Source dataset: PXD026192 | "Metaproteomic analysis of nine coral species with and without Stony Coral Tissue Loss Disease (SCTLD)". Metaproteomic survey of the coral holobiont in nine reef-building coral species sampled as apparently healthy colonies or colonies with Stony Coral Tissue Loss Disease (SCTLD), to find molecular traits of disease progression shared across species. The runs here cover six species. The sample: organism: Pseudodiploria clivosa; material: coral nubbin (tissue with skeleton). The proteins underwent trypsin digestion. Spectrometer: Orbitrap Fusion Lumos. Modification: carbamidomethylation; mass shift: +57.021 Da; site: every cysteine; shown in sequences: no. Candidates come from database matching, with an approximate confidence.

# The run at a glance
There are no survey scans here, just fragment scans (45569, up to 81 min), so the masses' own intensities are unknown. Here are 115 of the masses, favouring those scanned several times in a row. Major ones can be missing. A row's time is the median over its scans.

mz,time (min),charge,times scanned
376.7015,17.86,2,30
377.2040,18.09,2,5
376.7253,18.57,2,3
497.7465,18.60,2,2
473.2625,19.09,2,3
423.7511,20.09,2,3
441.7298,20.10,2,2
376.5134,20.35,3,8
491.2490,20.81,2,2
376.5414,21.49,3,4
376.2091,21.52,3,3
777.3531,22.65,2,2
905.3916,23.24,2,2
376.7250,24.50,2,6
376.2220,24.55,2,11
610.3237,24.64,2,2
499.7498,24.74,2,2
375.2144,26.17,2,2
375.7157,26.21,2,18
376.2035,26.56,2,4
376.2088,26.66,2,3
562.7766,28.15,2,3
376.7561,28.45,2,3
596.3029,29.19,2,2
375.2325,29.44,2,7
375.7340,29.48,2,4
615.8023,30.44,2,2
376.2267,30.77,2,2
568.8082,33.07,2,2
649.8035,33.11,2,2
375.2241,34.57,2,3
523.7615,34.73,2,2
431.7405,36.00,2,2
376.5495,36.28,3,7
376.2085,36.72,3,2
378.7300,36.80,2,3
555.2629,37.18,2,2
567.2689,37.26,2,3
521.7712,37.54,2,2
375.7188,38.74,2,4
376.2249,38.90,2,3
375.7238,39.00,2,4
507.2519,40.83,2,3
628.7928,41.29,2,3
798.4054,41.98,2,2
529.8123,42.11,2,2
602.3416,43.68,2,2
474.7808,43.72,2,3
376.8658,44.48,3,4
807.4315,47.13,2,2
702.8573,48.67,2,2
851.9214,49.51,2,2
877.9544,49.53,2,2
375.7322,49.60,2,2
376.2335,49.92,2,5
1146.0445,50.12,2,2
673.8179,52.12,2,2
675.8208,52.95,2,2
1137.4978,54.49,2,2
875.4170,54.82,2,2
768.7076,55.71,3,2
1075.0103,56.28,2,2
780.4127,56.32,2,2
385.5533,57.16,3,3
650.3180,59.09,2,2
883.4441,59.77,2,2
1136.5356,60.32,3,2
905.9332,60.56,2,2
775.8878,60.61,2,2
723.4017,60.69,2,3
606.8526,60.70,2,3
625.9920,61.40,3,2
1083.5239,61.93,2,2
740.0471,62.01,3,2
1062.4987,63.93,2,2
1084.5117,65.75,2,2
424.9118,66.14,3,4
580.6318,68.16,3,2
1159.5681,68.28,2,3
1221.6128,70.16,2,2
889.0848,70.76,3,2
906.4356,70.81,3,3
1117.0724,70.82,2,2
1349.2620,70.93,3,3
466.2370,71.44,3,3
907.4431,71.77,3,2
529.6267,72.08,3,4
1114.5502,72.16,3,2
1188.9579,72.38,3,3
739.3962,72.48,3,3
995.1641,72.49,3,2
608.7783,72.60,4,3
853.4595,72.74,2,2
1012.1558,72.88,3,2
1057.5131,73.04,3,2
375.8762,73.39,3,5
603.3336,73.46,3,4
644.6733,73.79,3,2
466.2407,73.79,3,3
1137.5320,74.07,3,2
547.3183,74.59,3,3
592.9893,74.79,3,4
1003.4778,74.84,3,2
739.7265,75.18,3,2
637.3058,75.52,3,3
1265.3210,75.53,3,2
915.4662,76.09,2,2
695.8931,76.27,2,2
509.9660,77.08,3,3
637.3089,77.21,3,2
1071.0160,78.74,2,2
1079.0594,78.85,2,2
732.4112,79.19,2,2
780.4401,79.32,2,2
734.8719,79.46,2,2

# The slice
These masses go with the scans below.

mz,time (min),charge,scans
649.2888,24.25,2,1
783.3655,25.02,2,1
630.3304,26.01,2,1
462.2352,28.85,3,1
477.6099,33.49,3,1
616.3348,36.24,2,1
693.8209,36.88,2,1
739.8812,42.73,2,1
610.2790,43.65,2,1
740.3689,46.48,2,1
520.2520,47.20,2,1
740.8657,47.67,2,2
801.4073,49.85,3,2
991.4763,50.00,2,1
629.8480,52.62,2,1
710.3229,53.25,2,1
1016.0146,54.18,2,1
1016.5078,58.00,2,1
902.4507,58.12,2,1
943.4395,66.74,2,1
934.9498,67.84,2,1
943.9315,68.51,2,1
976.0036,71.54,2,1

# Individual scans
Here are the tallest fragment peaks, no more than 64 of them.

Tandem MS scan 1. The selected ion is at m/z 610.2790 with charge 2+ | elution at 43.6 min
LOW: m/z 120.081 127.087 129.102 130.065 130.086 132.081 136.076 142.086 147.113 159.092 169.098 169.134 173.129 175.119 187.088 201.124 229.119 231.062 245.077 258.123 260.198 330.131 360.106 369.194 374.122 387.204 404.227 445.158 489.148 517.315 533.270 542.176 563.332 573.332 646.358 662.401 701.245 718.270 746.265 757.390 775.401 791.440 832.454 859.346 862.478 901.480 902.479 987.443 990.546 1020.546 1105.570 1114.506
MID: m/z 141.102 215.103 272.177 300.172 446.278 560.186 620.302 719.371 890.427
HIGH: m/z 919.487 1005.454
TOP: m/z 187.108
Assigned peaks: no ion series assigned
Interpretation: not identified

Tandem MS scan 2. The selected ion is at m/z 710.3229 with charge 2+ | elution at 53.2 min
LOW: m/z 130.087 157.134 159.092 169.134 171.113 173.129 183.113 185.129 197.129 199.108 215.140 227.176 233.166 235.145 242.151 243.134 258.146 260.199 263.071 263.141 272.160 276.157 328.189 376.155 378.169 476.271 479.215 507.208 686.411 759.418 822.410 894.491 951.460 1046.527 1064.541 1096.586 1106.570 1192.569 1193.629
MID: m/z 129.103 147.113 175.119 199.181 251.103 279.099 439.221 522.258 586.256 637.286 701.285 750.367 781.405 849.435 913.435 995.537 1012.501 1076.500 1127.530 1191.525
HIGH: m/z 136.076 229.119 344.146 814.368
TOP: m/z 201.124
Assigned peaks: y1 147.11 | y2 276.16 | y3 439.22 | y4 586.26 | y5 701.29 | y6 814.37 | y7 913.44 | y8 1076.50 | y9 1191.53 | b2 229.12 | b3 344.15 | b4 507.21 | y1-H2O 129.10 | y1-NH3 130.09 | y2-H2O 258.15 | y4-CH4SO 522.26 | y5-CH4SO 637.29 | y6-CH4SO 750.37 | y7-CH4SO 849.44 | y8-CH4SO 1012.50 | y9-CH4SO 1127.53 | a2 201.12 | a4 479.22 | internal-YV-CO 235.15 | internal-DY-CO 251.10 | internal-DM(ox) 263.07 | internal-YV 263.14 | internal-DY 279.10 | internal-VLD 328.19 | internal-LDM(ox) 376.16 | internal-DYV 378.17 | Y immonium 136.08
Interpretation: DLDYVLDM(ox)YEK
Conf.: confident, 99%

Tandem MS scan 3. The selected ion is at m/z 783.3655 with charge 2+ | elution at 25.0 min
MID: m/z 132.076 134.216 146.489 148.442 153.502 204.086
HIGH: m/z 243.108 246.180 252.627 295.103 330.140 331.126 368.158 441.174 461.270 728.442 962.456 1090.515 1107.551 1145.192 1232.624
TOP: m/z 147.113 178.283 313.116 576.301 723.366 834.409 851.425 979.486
Assigned peaks: y1 147.11 | y2 246.18 | y4 461.27 | y5 576.30 | y6 723.37 | y7 851.43 | y8 979.49 | y9 1107.55 | b3 331.13 | y7-NH3 834.41 | y8-NH3 962.46 | y9-NH3 1090.52 | b3-H2O 313.12 | b4-H2O 441.17 | internal-NQ 243.11 | internal-SNQ 330.14
Interpretation: ESNQQQQFN(deam)TNVK
Conf.: probable, 90%
Not ruled out: ESNQQQQFNTN(deam)VK - unlikely, 5%
Same sequence; the site is what is uncertain.

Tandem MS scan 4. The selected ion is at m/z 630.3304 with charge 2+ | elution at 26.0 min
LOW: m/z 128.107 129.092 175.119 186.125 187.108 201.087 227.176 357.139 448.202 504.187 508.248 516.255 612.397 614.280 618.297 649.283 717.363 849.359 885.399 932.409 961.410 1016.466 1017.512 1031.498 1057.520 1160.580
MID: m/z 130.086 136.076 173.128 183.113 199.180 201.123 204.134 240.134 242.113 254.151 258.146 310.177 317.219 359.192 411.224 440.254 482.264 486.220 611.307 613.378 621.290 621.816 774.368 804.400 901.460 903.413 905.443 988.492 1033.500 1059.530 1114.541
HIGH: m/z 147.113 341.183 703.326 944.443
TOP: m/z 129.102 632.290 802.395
Assigned peaks: y1 147.11 | y4 448.20 | y6 632.29 | y7 703.33 | y8 802.40 | y9 901.46 | y10 988.49 | y11 1059.53 | y12 1160.58 | b2 201.12 | b4 359.19 | y1-H2O 129.10 | y1-NH3 130.09 | y2-H2O 258.15 | y6-H2O 614.28 | b2-H2O 183.11 | b3-H2O 254.15 | b4-H2O 341.18 | b5-H2O 440.25 | a2 173.13 | p-NH3^2+ 621.82 | internal-SV 187.11 | internal-PSG 242.11 | internal-PSGD 357.14
Interpretation: VTASVVAPSGDEK
Conf.: confident, 99%

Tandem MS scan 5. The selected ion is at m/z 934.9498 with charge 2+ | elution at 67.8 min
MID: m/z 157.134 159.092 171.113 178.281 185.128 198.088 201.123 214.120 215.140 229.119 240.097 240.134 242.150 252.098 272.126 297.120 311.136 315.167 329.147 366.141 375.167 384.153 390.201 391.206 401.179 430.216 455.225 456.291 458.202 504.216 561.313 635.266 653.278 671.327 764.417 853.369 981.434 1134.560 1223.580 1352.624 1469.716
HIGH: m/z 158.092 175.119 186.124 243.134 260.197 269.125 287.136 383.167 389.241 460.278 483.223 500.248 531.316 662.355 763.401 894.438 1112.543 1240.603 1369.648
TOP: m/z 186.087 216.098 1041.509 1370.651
Assigned peaks: y2 260.20 | y3 389.24 | y4 460.28 | y5 531.32 | y6 662.36 | y7 763.40 | y8 894.44 | y9 1041.51 | y10 1112.54 | y11 1240.60 | y12 1369.65 | b2 186.09 | b3 287.14 | b4 401.18 | b5 500.25 | y11-NH3 1223.58 | y12-NH3 1352.62 | b3-H2O 269.13 | b4-H2O 383.17 | b4-NH3 384.15 | b5-NH3 483.22 | a2 158.09 | internal-NV-CO 186.12 | internal-TN-H2O 198.09 | internal-VE-CO 201.12 | internal-NV 214.12 | internal-EI-CO 215.14 | internal-TN 216.10 | internal-VE 229.12 | internal-EI 243.13 | internal-AAE 272.13 | internal-EQA-H2O 311.14 | internal-TNV 315.17 | internal-EQA 329.15 | internal-TMAA 375.17 | y12 M+1 1370.65
Interpretation: NATNVEQAFMTMAAEIK
Conf.: confident, 99%

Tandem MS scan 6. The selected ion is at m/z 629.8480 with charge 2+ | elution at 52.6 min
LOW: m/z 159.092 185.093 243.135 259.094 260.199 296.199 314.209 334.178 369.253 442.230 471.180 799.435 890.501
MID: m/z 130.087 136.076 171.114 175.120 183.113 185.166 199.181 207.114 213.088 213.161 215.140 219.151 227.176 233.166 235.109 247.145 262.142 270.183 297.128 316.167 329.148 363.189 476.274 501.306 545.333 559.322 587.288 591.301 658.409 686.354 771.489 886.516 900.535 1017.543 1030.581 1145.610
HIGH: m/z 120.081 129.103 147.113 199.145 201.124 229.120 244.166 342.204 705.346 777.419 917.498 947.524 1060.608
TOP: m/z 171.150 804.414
Assigned peaks: y1 147.11 | y2 262.14 | y3 363.19 | y4 476.27 | y5 591.30 | y6 705.35 | y7 804.41 | y8 917.50 | y9 1030.58 | y10 1145.61 | b2 229.12 | b3 342.20 | y1-H2O 129.10 | y1-NH3 130.09 | a2 201.12 | a3 314.21 | internal-VND 329.15 | internal-LVND 442.23
Interpretation: LDLLVNDLTDK
Conf.: confident, 99%

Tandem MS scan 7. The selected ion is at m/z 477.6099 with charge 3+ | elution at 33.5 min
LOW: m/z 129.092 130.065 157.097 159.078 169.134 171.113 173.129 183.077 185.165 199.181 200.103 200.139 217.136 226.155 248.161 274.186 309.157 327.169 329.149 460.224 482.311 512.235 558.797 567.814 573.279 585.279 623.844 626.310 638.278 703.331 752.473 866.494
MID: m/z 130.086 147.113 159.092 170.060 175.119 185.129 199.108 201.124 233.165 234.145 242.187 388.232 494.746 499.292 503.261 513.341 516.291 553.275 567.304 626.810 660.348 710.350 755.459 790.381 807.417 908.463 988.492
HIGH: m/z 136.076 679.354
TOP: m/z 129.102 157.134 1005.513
Assigned peaks: y1 175.12 | y2 274.19 | y3 388.23 | y4 516.29 | y5 679.35 | y6 807.42 | y7 908.46 | y8 1005.51 | y8^2+ 503.26 | y9^2+ 567.30 | y10^2+ 623.84 | b2 185.13 | b7 752.47 | y6-NH3 790.38 | y8-NH3 988.49 | y8-NH3^2+ 494.75 | y9-NH3^2+ 558.80 | a2 157.13 | internal-PT-CO 171.11 | internal-PT 199.11 | internal-KP 226.16 | internal-LK 242.19 | internal-PTQ-H2O 309.16 | internal-PTQ 327.17 | Y immonium 136.08
Interpretation: ALLKPTQYQNVR
Conf.: confident, 99%

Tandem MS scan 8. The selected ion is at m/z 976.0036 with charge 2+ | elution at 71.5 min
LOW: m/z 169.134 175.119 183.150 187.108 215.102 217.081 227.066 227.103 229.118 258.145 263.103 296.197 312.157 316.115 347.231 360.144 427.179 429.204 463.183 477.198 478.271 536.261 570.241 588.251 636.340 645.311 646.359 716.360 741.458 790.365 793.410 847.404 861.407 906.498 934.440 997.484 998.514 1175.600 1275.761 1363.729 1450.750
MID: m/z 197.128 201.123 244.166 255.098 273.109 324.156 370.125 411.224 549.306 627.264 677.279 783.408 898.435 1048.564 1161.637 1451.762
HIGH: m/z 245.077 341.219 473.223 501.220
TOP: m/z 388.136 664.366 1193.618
Assigned peaks: y2 244.17 | y3 341.22 | y6 664.37 | y7 793.41 | y8 906.50 | y10 1048.56 | y11 1161.64 | b2 215.10 | b4 477.20 | b6 677.28 | b7 790.37 | y5-H2O 549.31 | y6-H2O 646.36 | a2 187.11 | internal-DEA 316.12 | internal-EPP 324.16 | internal-ALEP 411.22 | internal-FDEA 463.18
Interpretation: N(deam)VFDEAILAALEPPEPPK
Conf.: confident, 98%

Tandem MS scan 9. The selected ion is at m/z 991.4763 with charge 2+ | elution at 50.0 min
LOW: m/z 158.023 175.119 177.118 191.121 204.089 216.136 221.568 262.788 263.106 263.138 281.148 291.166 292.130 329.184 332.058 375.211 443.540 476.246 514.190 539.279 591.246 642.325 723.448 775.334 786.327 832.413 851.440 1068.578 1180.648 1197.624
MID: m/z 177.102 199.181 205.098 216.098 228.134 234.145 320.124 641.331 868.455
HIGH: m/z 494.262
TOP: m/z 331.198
Assigned peaks: y2 234.15 | y3 331.20 | y4 494.26 | y5 641.33 | y7 868.46 | y9 1068.58 | b2 205.10 | b3 320.12 | y2-H2O 216.14 | y7-NH3 851.44 | a2 177.10 | a3 292.13 | internal-SQ 216.10 | internal-VQ 228.13 | internal-QTV 329.18
Interpretation: GFDSSQYQTVQVFYPSK at M+1
Conf.: probable, 95%

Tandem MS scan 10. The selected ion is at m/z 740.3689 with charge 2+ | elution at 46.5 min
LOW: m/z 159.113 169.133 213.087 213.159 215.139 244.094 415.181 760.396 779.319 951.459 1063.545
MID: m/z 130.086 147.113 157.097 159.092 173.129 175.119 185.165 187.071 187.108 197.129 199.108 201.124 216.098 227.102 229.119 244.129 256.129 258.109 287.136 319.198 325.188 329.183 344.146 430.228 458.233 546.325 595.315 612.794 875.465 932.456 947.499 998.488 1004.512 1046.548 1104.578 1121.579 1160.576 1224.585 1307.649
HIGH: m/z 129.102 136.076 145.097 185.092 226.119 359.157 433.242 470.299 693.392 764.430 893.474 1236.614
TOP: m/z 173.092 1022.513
Assigned peaks: y1 147.11 | y3 319.20 | y4 433.24 | y5 546.33 | y6 693.39 | y7 764.43 | y8 893.47 | y9 1022.51 | y10 1121.58 | y11 1236.61 | y12 1307.65 | b2 173.09 | b3 244.13 | b4 359.16 | y1-H2O 129.10 | y1-NH3 130.09 | y2-NH3 201.12 | y8-H2O 875.47 | y9-H2O 1004.51 | b3-H2O 226.12 | a2 145.10 | internal-AN(deam) 187.07 | internal-NT 216.10 | internal-VE 229.12 | internal-AAN(deam) 258.11 | internal-NTA 287.14 | internal-INT 329.18 | internal-N(deam)VE 344.15 | internal-AN(deam)VE 415.18
Interpretation: TAAN(deam)VEEAFINTAK
Conf.: confident, 99%

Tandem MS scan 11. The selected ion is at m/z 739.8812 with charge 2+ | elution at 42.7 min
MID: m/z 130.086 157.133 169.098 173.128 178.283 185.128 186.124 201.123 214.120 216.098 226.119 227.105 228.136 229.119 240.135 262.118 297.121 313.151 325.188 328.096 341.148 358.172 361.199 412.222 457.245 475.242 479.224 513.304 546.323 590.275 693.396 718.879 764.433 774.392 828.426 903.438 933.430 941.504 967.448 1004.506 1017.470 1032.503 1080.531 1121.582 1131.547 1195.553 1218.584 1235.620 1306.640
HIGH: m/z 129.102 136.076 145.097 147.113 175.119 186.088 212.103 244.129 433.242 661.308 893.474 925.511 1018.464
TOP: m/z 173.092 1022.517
Against scan 10, this peptide measures about 0.98 Da lighter. The peaks in common include scan 10's y1, y4, y5, y6, y7, y8, y9 and y10. Moved by the same mass: that scan's y11 to 1235.62.
Assigned peaks: y1 147.11 | y4 433.24 | y5 546.32 | y6 693.40 | y7 764.43 | y8 893.47 | y9 1022.52 | y10 1121.58 | y11 1235.62 | b2 173.09 | b3 244.13 | b4 358.17 | b5 457.25 | b9 933.43 | y1-H2O 129.10 | y1-NH3 130.09 | y2-NH3 201.12 | y9-H2O 1004.51 | y11-NH3 1218.58 | b3-H2O 226.12 | b4-NH3 341.15 | a2 145.10 | internal-AN 186.09 | internal-NV-CO 186.12 | internal-NV 214.12 | internal-NT 216.10 | internal-IN 228.14 | internal-VE 229.12
Interpretation: TAANVEEAFINTAK
Conf.: confident, 99%

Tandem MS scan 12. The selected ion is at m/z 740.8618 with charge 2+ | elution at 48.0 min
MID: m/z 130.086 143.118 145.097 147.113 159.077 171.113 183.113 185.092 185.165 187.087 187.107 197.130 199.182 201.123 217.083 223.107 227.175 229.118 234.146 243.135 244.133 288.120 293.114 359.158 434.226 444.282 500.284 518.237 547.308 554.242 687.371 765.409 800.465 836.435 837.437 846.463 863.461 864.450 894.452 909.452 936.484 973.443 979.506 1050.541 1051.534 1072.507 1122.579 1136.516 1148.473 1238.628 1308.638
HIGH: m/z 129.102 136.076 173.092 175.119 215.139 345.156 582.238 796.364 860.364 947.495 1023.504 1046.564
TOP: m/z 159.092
Compared with scan 10, this peptide measures about 0.99 Da heavier. Shared peaks include scan 10's b2, b3, b4 and y1. Moved by the same mass: that scan's y4 to 434.23, y5 to 547.31, y7 to 765.41, y8 to 894.45, y9 to 1023.50.
Assigned peaks: y1 147.11 | y4 434.23 | y5 547.31 | y7 765.41 | y8 894.45 | y9 1023.50 | y10 1122.58 | y12 1308.64 | b2 173.09 | b3 244.13 | b4 359.16 | y1-H2O 129.10 | y1-NH3 130.09 | y2-NH3 201.12 | a2 145.10
Interpretation: TAAN(deam)VEEAFIN(deam)TAK
Conf.: confident, 99%

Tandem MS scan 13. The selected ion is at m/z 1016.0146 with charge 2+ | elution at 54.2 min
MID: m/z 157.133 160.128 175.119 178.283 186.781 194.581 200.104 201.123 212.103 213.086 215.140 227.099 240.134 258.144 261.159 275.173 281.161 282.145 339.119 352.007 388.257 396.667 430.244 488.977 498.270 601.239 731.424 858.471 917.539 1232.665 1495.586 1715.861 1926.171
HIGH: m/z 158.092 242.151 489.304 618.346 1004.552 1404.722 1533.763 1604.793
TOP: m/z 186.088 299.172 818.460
Assigned peaks: y2 275.17 | y3 388.26 | y4 489.30 | y5 618.35 | y6 731.42 | y7 818.46 | y8 917.54 | y9 1004.55 | y11 1232.67 | y13 1404.72 | y14 1533.76 | y15 1604.79 | b2 186.09 | b3 299.17 | b5 498.27 | y2-NH3 258.14 | y16-NH3 1715.86 | b3-H2O 281.16 | b3-NH3 282.15 | a2 158.09 | internal-QA 200.10 | internal-LS 201.12 | internal-TL 215.14 | internal-LQ 242.15
Interpretation: NALQAEGDDLSVSLETLQK
Conf.: confident, 99%

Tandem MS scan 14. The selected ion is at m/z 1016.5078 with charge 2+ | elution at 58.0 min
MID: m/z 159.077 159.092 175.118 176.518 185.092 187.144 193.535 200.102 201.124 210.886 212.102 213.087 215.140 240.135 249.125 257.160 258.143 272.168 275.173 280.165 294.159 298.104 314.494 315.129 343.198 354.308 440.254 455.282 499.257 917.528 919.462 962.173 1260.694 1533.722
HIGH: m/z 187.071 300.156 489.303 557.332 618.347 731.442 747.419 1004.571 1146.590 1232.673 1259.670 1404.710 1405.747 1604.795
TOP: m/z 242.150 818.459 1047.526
Relative to scan 13, the neutral mass is about 0.99 Da heavier. The peaks in common include scan 13's y4, y5, y7, y8, y9, y11, y13 and y15. Moved by the same mass: scan 13's b2 to 187.07, b3 to 300.16, b5 to 499.26.
Assigned peaks: y2 275.17 | y4 489.30 | y5 618.35 | y6 731.44 | y7 818.46 | y8 917.53 | y9 1004.57 | y11 1232.67 | y13 1404.71 | y15 1604.80 | b2 187.07 | b3 300.16 | b5 499.26 | y2-H2O 257.16 | y2-NH3 258.14 | a2 159.08 | internal-TLQ 343.20
Interpretation: N(deam)ALQAEGDDLSVSLETLQK
Conf.: confident, 98%

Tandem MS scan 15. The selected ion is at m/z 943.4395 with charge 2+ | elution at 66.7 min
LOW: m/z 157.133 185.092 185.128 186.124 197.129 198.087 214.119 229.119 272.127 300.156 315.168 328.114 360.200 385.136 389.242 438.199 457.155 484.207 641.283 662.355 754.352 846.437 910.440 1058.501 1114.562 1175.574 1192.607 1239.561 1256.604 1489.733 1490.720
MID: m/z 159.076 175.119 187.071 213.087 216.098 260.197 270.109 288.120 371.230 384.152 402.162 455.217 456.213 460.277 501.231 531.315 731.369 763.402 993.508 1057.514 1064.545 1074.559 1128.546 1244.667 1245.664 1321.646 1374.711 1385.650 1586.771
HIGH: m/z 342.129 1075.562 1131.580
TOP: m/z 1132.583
Relative to scan 5, this peptide measures about 16.98 Da heavier. Shared peaks include scan 5's y2, y3, y4, y5, y6 and y7.
Assigned peaks: y2 260.20 | y3 389.24 | y4 460.28 | y5 531.32 | y6 662.36 | y7 763.40 | y8 910.44 | y9 1057.51 | y10 1128.55 | y11 1256.60 | y12 1385.65 | b2 187.07 | b3 288.12 | b4 402.16 | b5 501.23 | y3-H2O 371.23 | y8-CH4SO 846.44 | y9-CH4SO 993.51 | y10-CH4SO 1064.55 | y11-CH4SO 1192.61 | y12-CH4SO 1321.65 | b3-H2O 270.11 | b4-H2O 384.15 | b4-NH3 385.14 | b5-NH3 484.21 | a2 159.08 | internal-AAE 272.13 | internal-TNV 315.17
Interpretation: N(deam)ATNVEQAFM(ox)TMAAEIK
Conf.: confident, 98%

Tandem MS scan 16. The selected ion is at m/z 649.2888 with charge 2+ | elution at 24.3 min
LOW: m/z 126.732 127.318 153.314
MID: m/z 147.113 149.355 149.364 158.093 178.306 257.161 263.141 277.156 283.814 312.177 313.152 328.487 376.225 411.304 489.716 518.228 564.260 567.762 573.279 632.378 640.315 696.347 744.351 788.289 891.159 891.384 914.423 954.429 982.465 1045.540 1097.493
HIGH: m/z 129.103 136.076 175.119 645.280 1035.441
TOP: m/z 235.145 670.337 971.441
Assigned peaks: y1 175.12 | y2 312.18 | y5 645.28 | y6 744.35 | y7 891.38 | y8^2+ 489.72 | y9 1035.44 | y9^2+ 518.23 | y10^2+ 567.76 | b2 263.14 | y1-NH3 158.09 | y8-CH4SO 914.42 | y9-CH4SO 971.44 | a2 235.15 | Y immonium 136.08
Interpretation: YVGSM(ox)VSDMHR
Conf.: confident, 99%

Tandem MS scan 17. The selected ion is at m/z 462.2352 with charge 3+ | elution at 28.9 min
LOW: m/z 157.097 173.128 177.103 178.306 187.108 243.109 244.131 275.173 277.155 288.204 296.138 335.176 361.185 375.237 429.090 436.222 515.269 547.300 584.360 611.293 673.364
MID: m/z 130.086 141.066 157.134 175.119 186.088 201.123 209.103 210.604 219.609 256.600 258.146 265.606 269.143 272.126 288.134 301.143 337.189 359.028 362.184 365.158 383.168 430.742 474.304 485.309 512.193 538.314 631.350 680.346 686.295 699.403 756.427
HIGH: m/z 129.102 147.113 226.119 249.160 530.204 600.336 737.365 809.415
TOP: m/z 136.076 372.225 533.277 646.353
Assigned peaks: y1 147.11 | b2 209.10 | b3 296.14 | b4 383.17 | b5 530.20 | b5^2+ 265.61 | b7 686.30 | y1-H2O 129.10 | y1-NH3 130.09 | b4-H2O 365.16 | b5-H2O 512.19 | b5-H2O^2+ 256.60
Interpretation: AHSSM(ox)VGVDHTVK at M+1
Conf.: probable, 90%

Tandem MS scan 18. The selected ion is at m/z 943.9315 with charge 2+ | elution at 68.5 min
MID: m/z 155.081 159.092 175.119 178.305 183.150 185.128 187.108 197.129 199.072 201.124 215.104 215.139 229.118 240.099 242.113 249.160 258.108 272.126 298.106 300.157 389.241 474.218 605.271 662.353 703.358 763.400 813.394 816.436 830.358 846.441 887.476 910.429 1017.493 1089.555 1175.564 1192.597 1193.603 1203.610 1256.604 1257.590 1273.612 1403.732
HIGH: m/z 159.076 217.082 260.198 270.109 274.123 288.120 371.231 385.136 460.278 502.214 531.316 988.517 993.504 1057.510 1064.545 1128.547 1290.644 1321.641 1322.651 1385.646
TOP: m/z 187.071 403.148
Compared with scan 15, the neutral mass is about 0.98 Da heavier. Shared peaks include that scan's y4, y5, y6, y7, y9, y10, y11 and y12. Shifted by that mass: that scan's b4 to 403.15, b5 to 502.21.
Assigned peaks: y2 260.20 | y3 389.24 | y4 460.28 | y5 531.32 | y6 662.35 | y7 763.40 | y9 1057.51 | y10 1128.55 | y11 1256.60 | y12 1385.65 | b2 187.07 | b3 288.12 | b4 403.15 | b5 502.21 | b8 830.36 | y3-H2O 371.23 | y8-CH4SO 846.44 | y9-CH4SO 993.50 | y10-CH4SO 1064.55 | y12-CH4SO 1321.64 | b3-H2O 270.11 | b4-H2O 385.14 | a2 159.08 | a5 474.22 | internal-N(deam)V-CO 187.11 | internal-TN(deam)-H2O 199.07 | internal-VE-CO 201.12 | internal-N(deam)V 215.10 | internal-TN(deam) 217.08 | internal-VE 229.12 | internal-EQ-H2O 240.10 | internal-EQ 258.11 | internal-AAE 272.13 | internal-MAA 274.12 | y12-CH4SO M+1 1322.65
Interpretation: N(deam)ATN(deam)VEQAFM(ox)TMAAEIK
Conf.: confident, 98%

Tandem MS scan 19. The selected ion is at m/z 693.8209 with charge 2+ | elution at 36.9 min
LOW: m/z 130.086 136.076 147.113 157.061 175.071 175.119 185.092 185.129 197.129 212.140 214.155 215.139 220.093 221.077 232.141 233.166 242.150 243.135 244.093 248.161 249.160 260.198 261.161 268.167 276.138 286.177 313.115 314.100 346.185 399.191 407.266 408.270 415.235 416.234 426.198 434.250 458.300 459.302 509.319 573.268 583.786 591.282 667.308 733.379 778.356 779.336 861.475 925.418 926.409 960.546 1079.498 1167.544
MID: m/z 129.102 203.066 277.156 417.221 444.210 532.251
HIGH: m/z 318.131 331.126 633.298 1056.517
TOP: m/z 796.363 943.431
Assigned peaks: y1 175.12 | y2 232.14 | y3 346.19 | y4 417.22 | y5 532.25 | y6 633.30 | y7 796.36 | y8 943.43 | y9 1056.52 | b3 331.13 | b4 444.21 | b5 591.28 | y7-H2O 778.36 | y7-NH3 779.34 | y8-H2O 925.42 | y8-NH3 926.41 | y10-H2O 1167.54 | b3-H2O 313.12 | b3-NH3 314.10 | b4-H2O 426.20 | b5-H2O 573.27 | internal-EL-CO 215.14 | internal-LF-CO 233.17 | internal-EL 243.14 | internal-NE 244.09 | internal-LF 261.16 | Y immonium 136.08
Interpretation: SNELFYTDANGR
Conf.: confident, 99%

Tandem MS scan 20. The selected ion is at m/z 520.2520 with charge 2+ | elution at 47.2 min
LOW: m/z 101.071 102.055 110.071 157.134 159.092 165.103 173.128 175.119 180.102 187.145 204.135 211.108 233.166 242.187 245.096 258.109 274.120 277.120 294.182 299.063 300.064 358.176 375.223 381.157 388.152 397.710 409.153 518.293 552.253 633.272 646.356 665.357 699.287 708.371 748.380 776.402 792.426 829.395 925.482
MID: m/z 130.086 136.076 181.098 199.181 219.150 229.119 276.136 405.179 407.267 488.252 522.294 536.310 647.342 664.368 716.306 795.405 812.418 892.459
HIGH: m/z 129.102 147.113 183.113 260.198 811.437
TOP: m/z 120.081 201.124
Assigned peaks: y1 147.11 | y2 260.20 | y3 375.22 | y4 522.29 | y5 708.37 | y6 795.41 | y7 892.46 | b2 245.10 | y1-H2O 129.10 | y1-NH3 130.09 | y2-H2O 242.19 | b2-CH4SO 181.10 | b6-CH4SO 716.31 | b7-CH4SO 829.40 | p-CH4SO^2+ 488.25 | internal-PSWFD 633.27 | F immonium 120.08 | W immonium 159.09
Interpretation: M(ox)PSWFDIK
Conf.: confident, 99%

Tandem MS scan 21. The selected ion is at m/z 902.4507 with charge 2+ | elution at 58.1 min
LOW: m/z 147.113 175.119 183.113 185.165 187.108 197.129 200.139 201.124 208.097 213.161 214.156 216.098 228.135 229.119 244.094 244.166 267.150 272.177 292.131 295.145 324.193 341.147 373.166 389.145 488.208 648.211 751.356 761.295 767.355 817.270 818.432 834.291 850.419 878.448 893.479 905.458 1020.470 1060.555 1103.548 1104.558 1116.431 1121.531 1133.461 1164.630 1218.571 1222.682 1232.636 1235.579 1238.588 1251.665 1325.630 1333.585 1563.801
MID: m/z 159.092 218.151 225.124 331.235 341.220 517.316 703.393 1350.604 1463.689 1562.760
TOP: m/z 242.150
Assigned peaks: no ion series assigned
Interpretation: unidentified

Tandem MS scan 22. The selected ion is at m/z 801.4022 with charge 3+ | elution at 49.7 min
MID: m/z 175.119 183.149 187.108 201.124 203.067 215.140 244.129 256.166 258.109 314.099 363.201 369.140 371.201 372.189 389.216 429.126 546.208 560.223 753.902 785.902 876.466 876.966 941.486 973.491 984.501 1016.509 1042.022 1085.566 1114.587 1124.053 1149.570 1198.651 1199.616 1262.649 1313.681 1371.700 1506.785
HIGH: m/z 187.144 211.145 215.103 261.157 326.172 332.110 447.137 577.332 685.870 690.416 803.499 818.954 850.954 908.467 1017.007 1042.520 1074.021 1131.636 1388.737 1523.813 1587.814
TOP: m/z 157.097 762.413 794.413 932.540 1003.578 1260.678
Assigned peaks: y2 261.16 | y3 389.22 | y9 1149.57 | y10 1262.65 | y13 1587.81 | y13^2+ 794.41 | y14^2+ 850.95 | y15^2+ 908.47 | y17^2+ 1016.51 | y18^2+ 1074.02 | b2 157.10 | b3 256.17 | y2-NH3 244.13 | y3-NH3 372.19 | y9-CH4SO 1085.57 | y10-CH4SO 1198.65 | y11-CH4SO 1313.68 | y13-CH4SO 1523.81 | y13-CH4SO^2+ 762.41 | y13-NH3^2+ 785.90 | y14-CH4SO^2+ 818.95 | y15-CH4SO^2+ 876.47 | y17-CH4SO^2+ 984.50 | y18-CH4SO^2+ 1042.02 | internal-DSE-H2O 314.10 | internal-DLP 326.17 | internal-DSE 332.11 | internal-DSED 447.14 | y15-CH4SO^2+ M+1 876.97 | y17^2+ M+1 1017.01 | y18-CH4SO^2+ M+1 1042.52
Interpretation: GVVDSEDLPLN(deam)ISREM(ox)LQQNK
Conf.: probable, 95%

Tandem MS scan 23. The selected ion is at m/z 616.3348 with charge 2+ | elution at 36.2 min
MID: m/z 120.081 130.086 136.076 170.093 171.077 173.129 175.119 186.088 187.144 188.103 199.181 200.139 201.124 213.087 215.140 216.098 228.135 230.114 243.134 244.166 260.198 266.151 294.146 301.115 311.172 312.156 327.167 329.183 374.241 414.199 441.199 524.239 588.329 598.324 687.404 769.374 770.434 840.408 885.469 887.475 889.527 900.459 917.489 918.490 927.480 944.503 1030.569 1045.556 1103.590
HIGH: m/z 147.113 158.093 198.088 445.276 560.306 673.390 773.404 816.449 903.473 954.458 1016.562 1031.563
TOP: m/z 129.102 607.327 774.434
Assigned peaks: no ion series assigned
Interpretation: unknown

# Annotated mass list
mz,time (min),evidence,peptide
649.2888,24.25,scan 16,YVGSM(ox)VSDMHR
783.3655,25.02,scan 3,ESNQQQQFN(deam)TNVK (site uncertain)
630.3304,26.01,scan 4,VTASVVAPSGDEK
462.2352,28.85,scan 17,AHSSM(ox)VGVDHTVK at M+1
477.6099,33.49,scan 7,ALLKPTQYQNVR
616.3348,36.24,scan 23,not assigned
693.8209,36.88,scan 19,SNELFYTDANGR
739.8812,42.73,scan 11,TAANVEEAFINTAK
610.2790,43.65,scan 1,not assigned
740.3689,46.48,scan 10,TAAN(deam)VEEAFINTAK
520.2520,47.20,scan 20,M(ox)PSWFDIK
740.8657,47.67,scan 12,TAAN(deam)VEEAFIN(deam)TAK
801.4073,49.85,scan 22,GVVDSEDLPLN(deam)ISREM(ox)LQQNK
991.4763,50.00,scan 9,GFDSSQYQTVQVFYPSK at M+1
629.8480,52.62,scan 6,LDLLVNDLTDK
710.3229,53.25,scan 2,DLDYVLDM(ox)YEK
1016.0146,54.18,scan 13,NALQAEGDDLSVSLETLQK
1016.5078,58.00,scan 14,N(deam)ALQAEGDDLSVSLETLQK
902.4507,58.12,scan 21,not assigned
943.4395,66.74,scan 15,N(deam)ATNVEQAFM(ox)TMAAEIK
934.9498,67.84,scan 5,NATNVEQAFMTMAAEIK
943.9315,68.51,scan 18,N(deam)ATN(deam)VEQAFM(ox)TMAAEIK
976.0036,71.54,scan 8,N(deam)VFDEAILAALEPPEPPK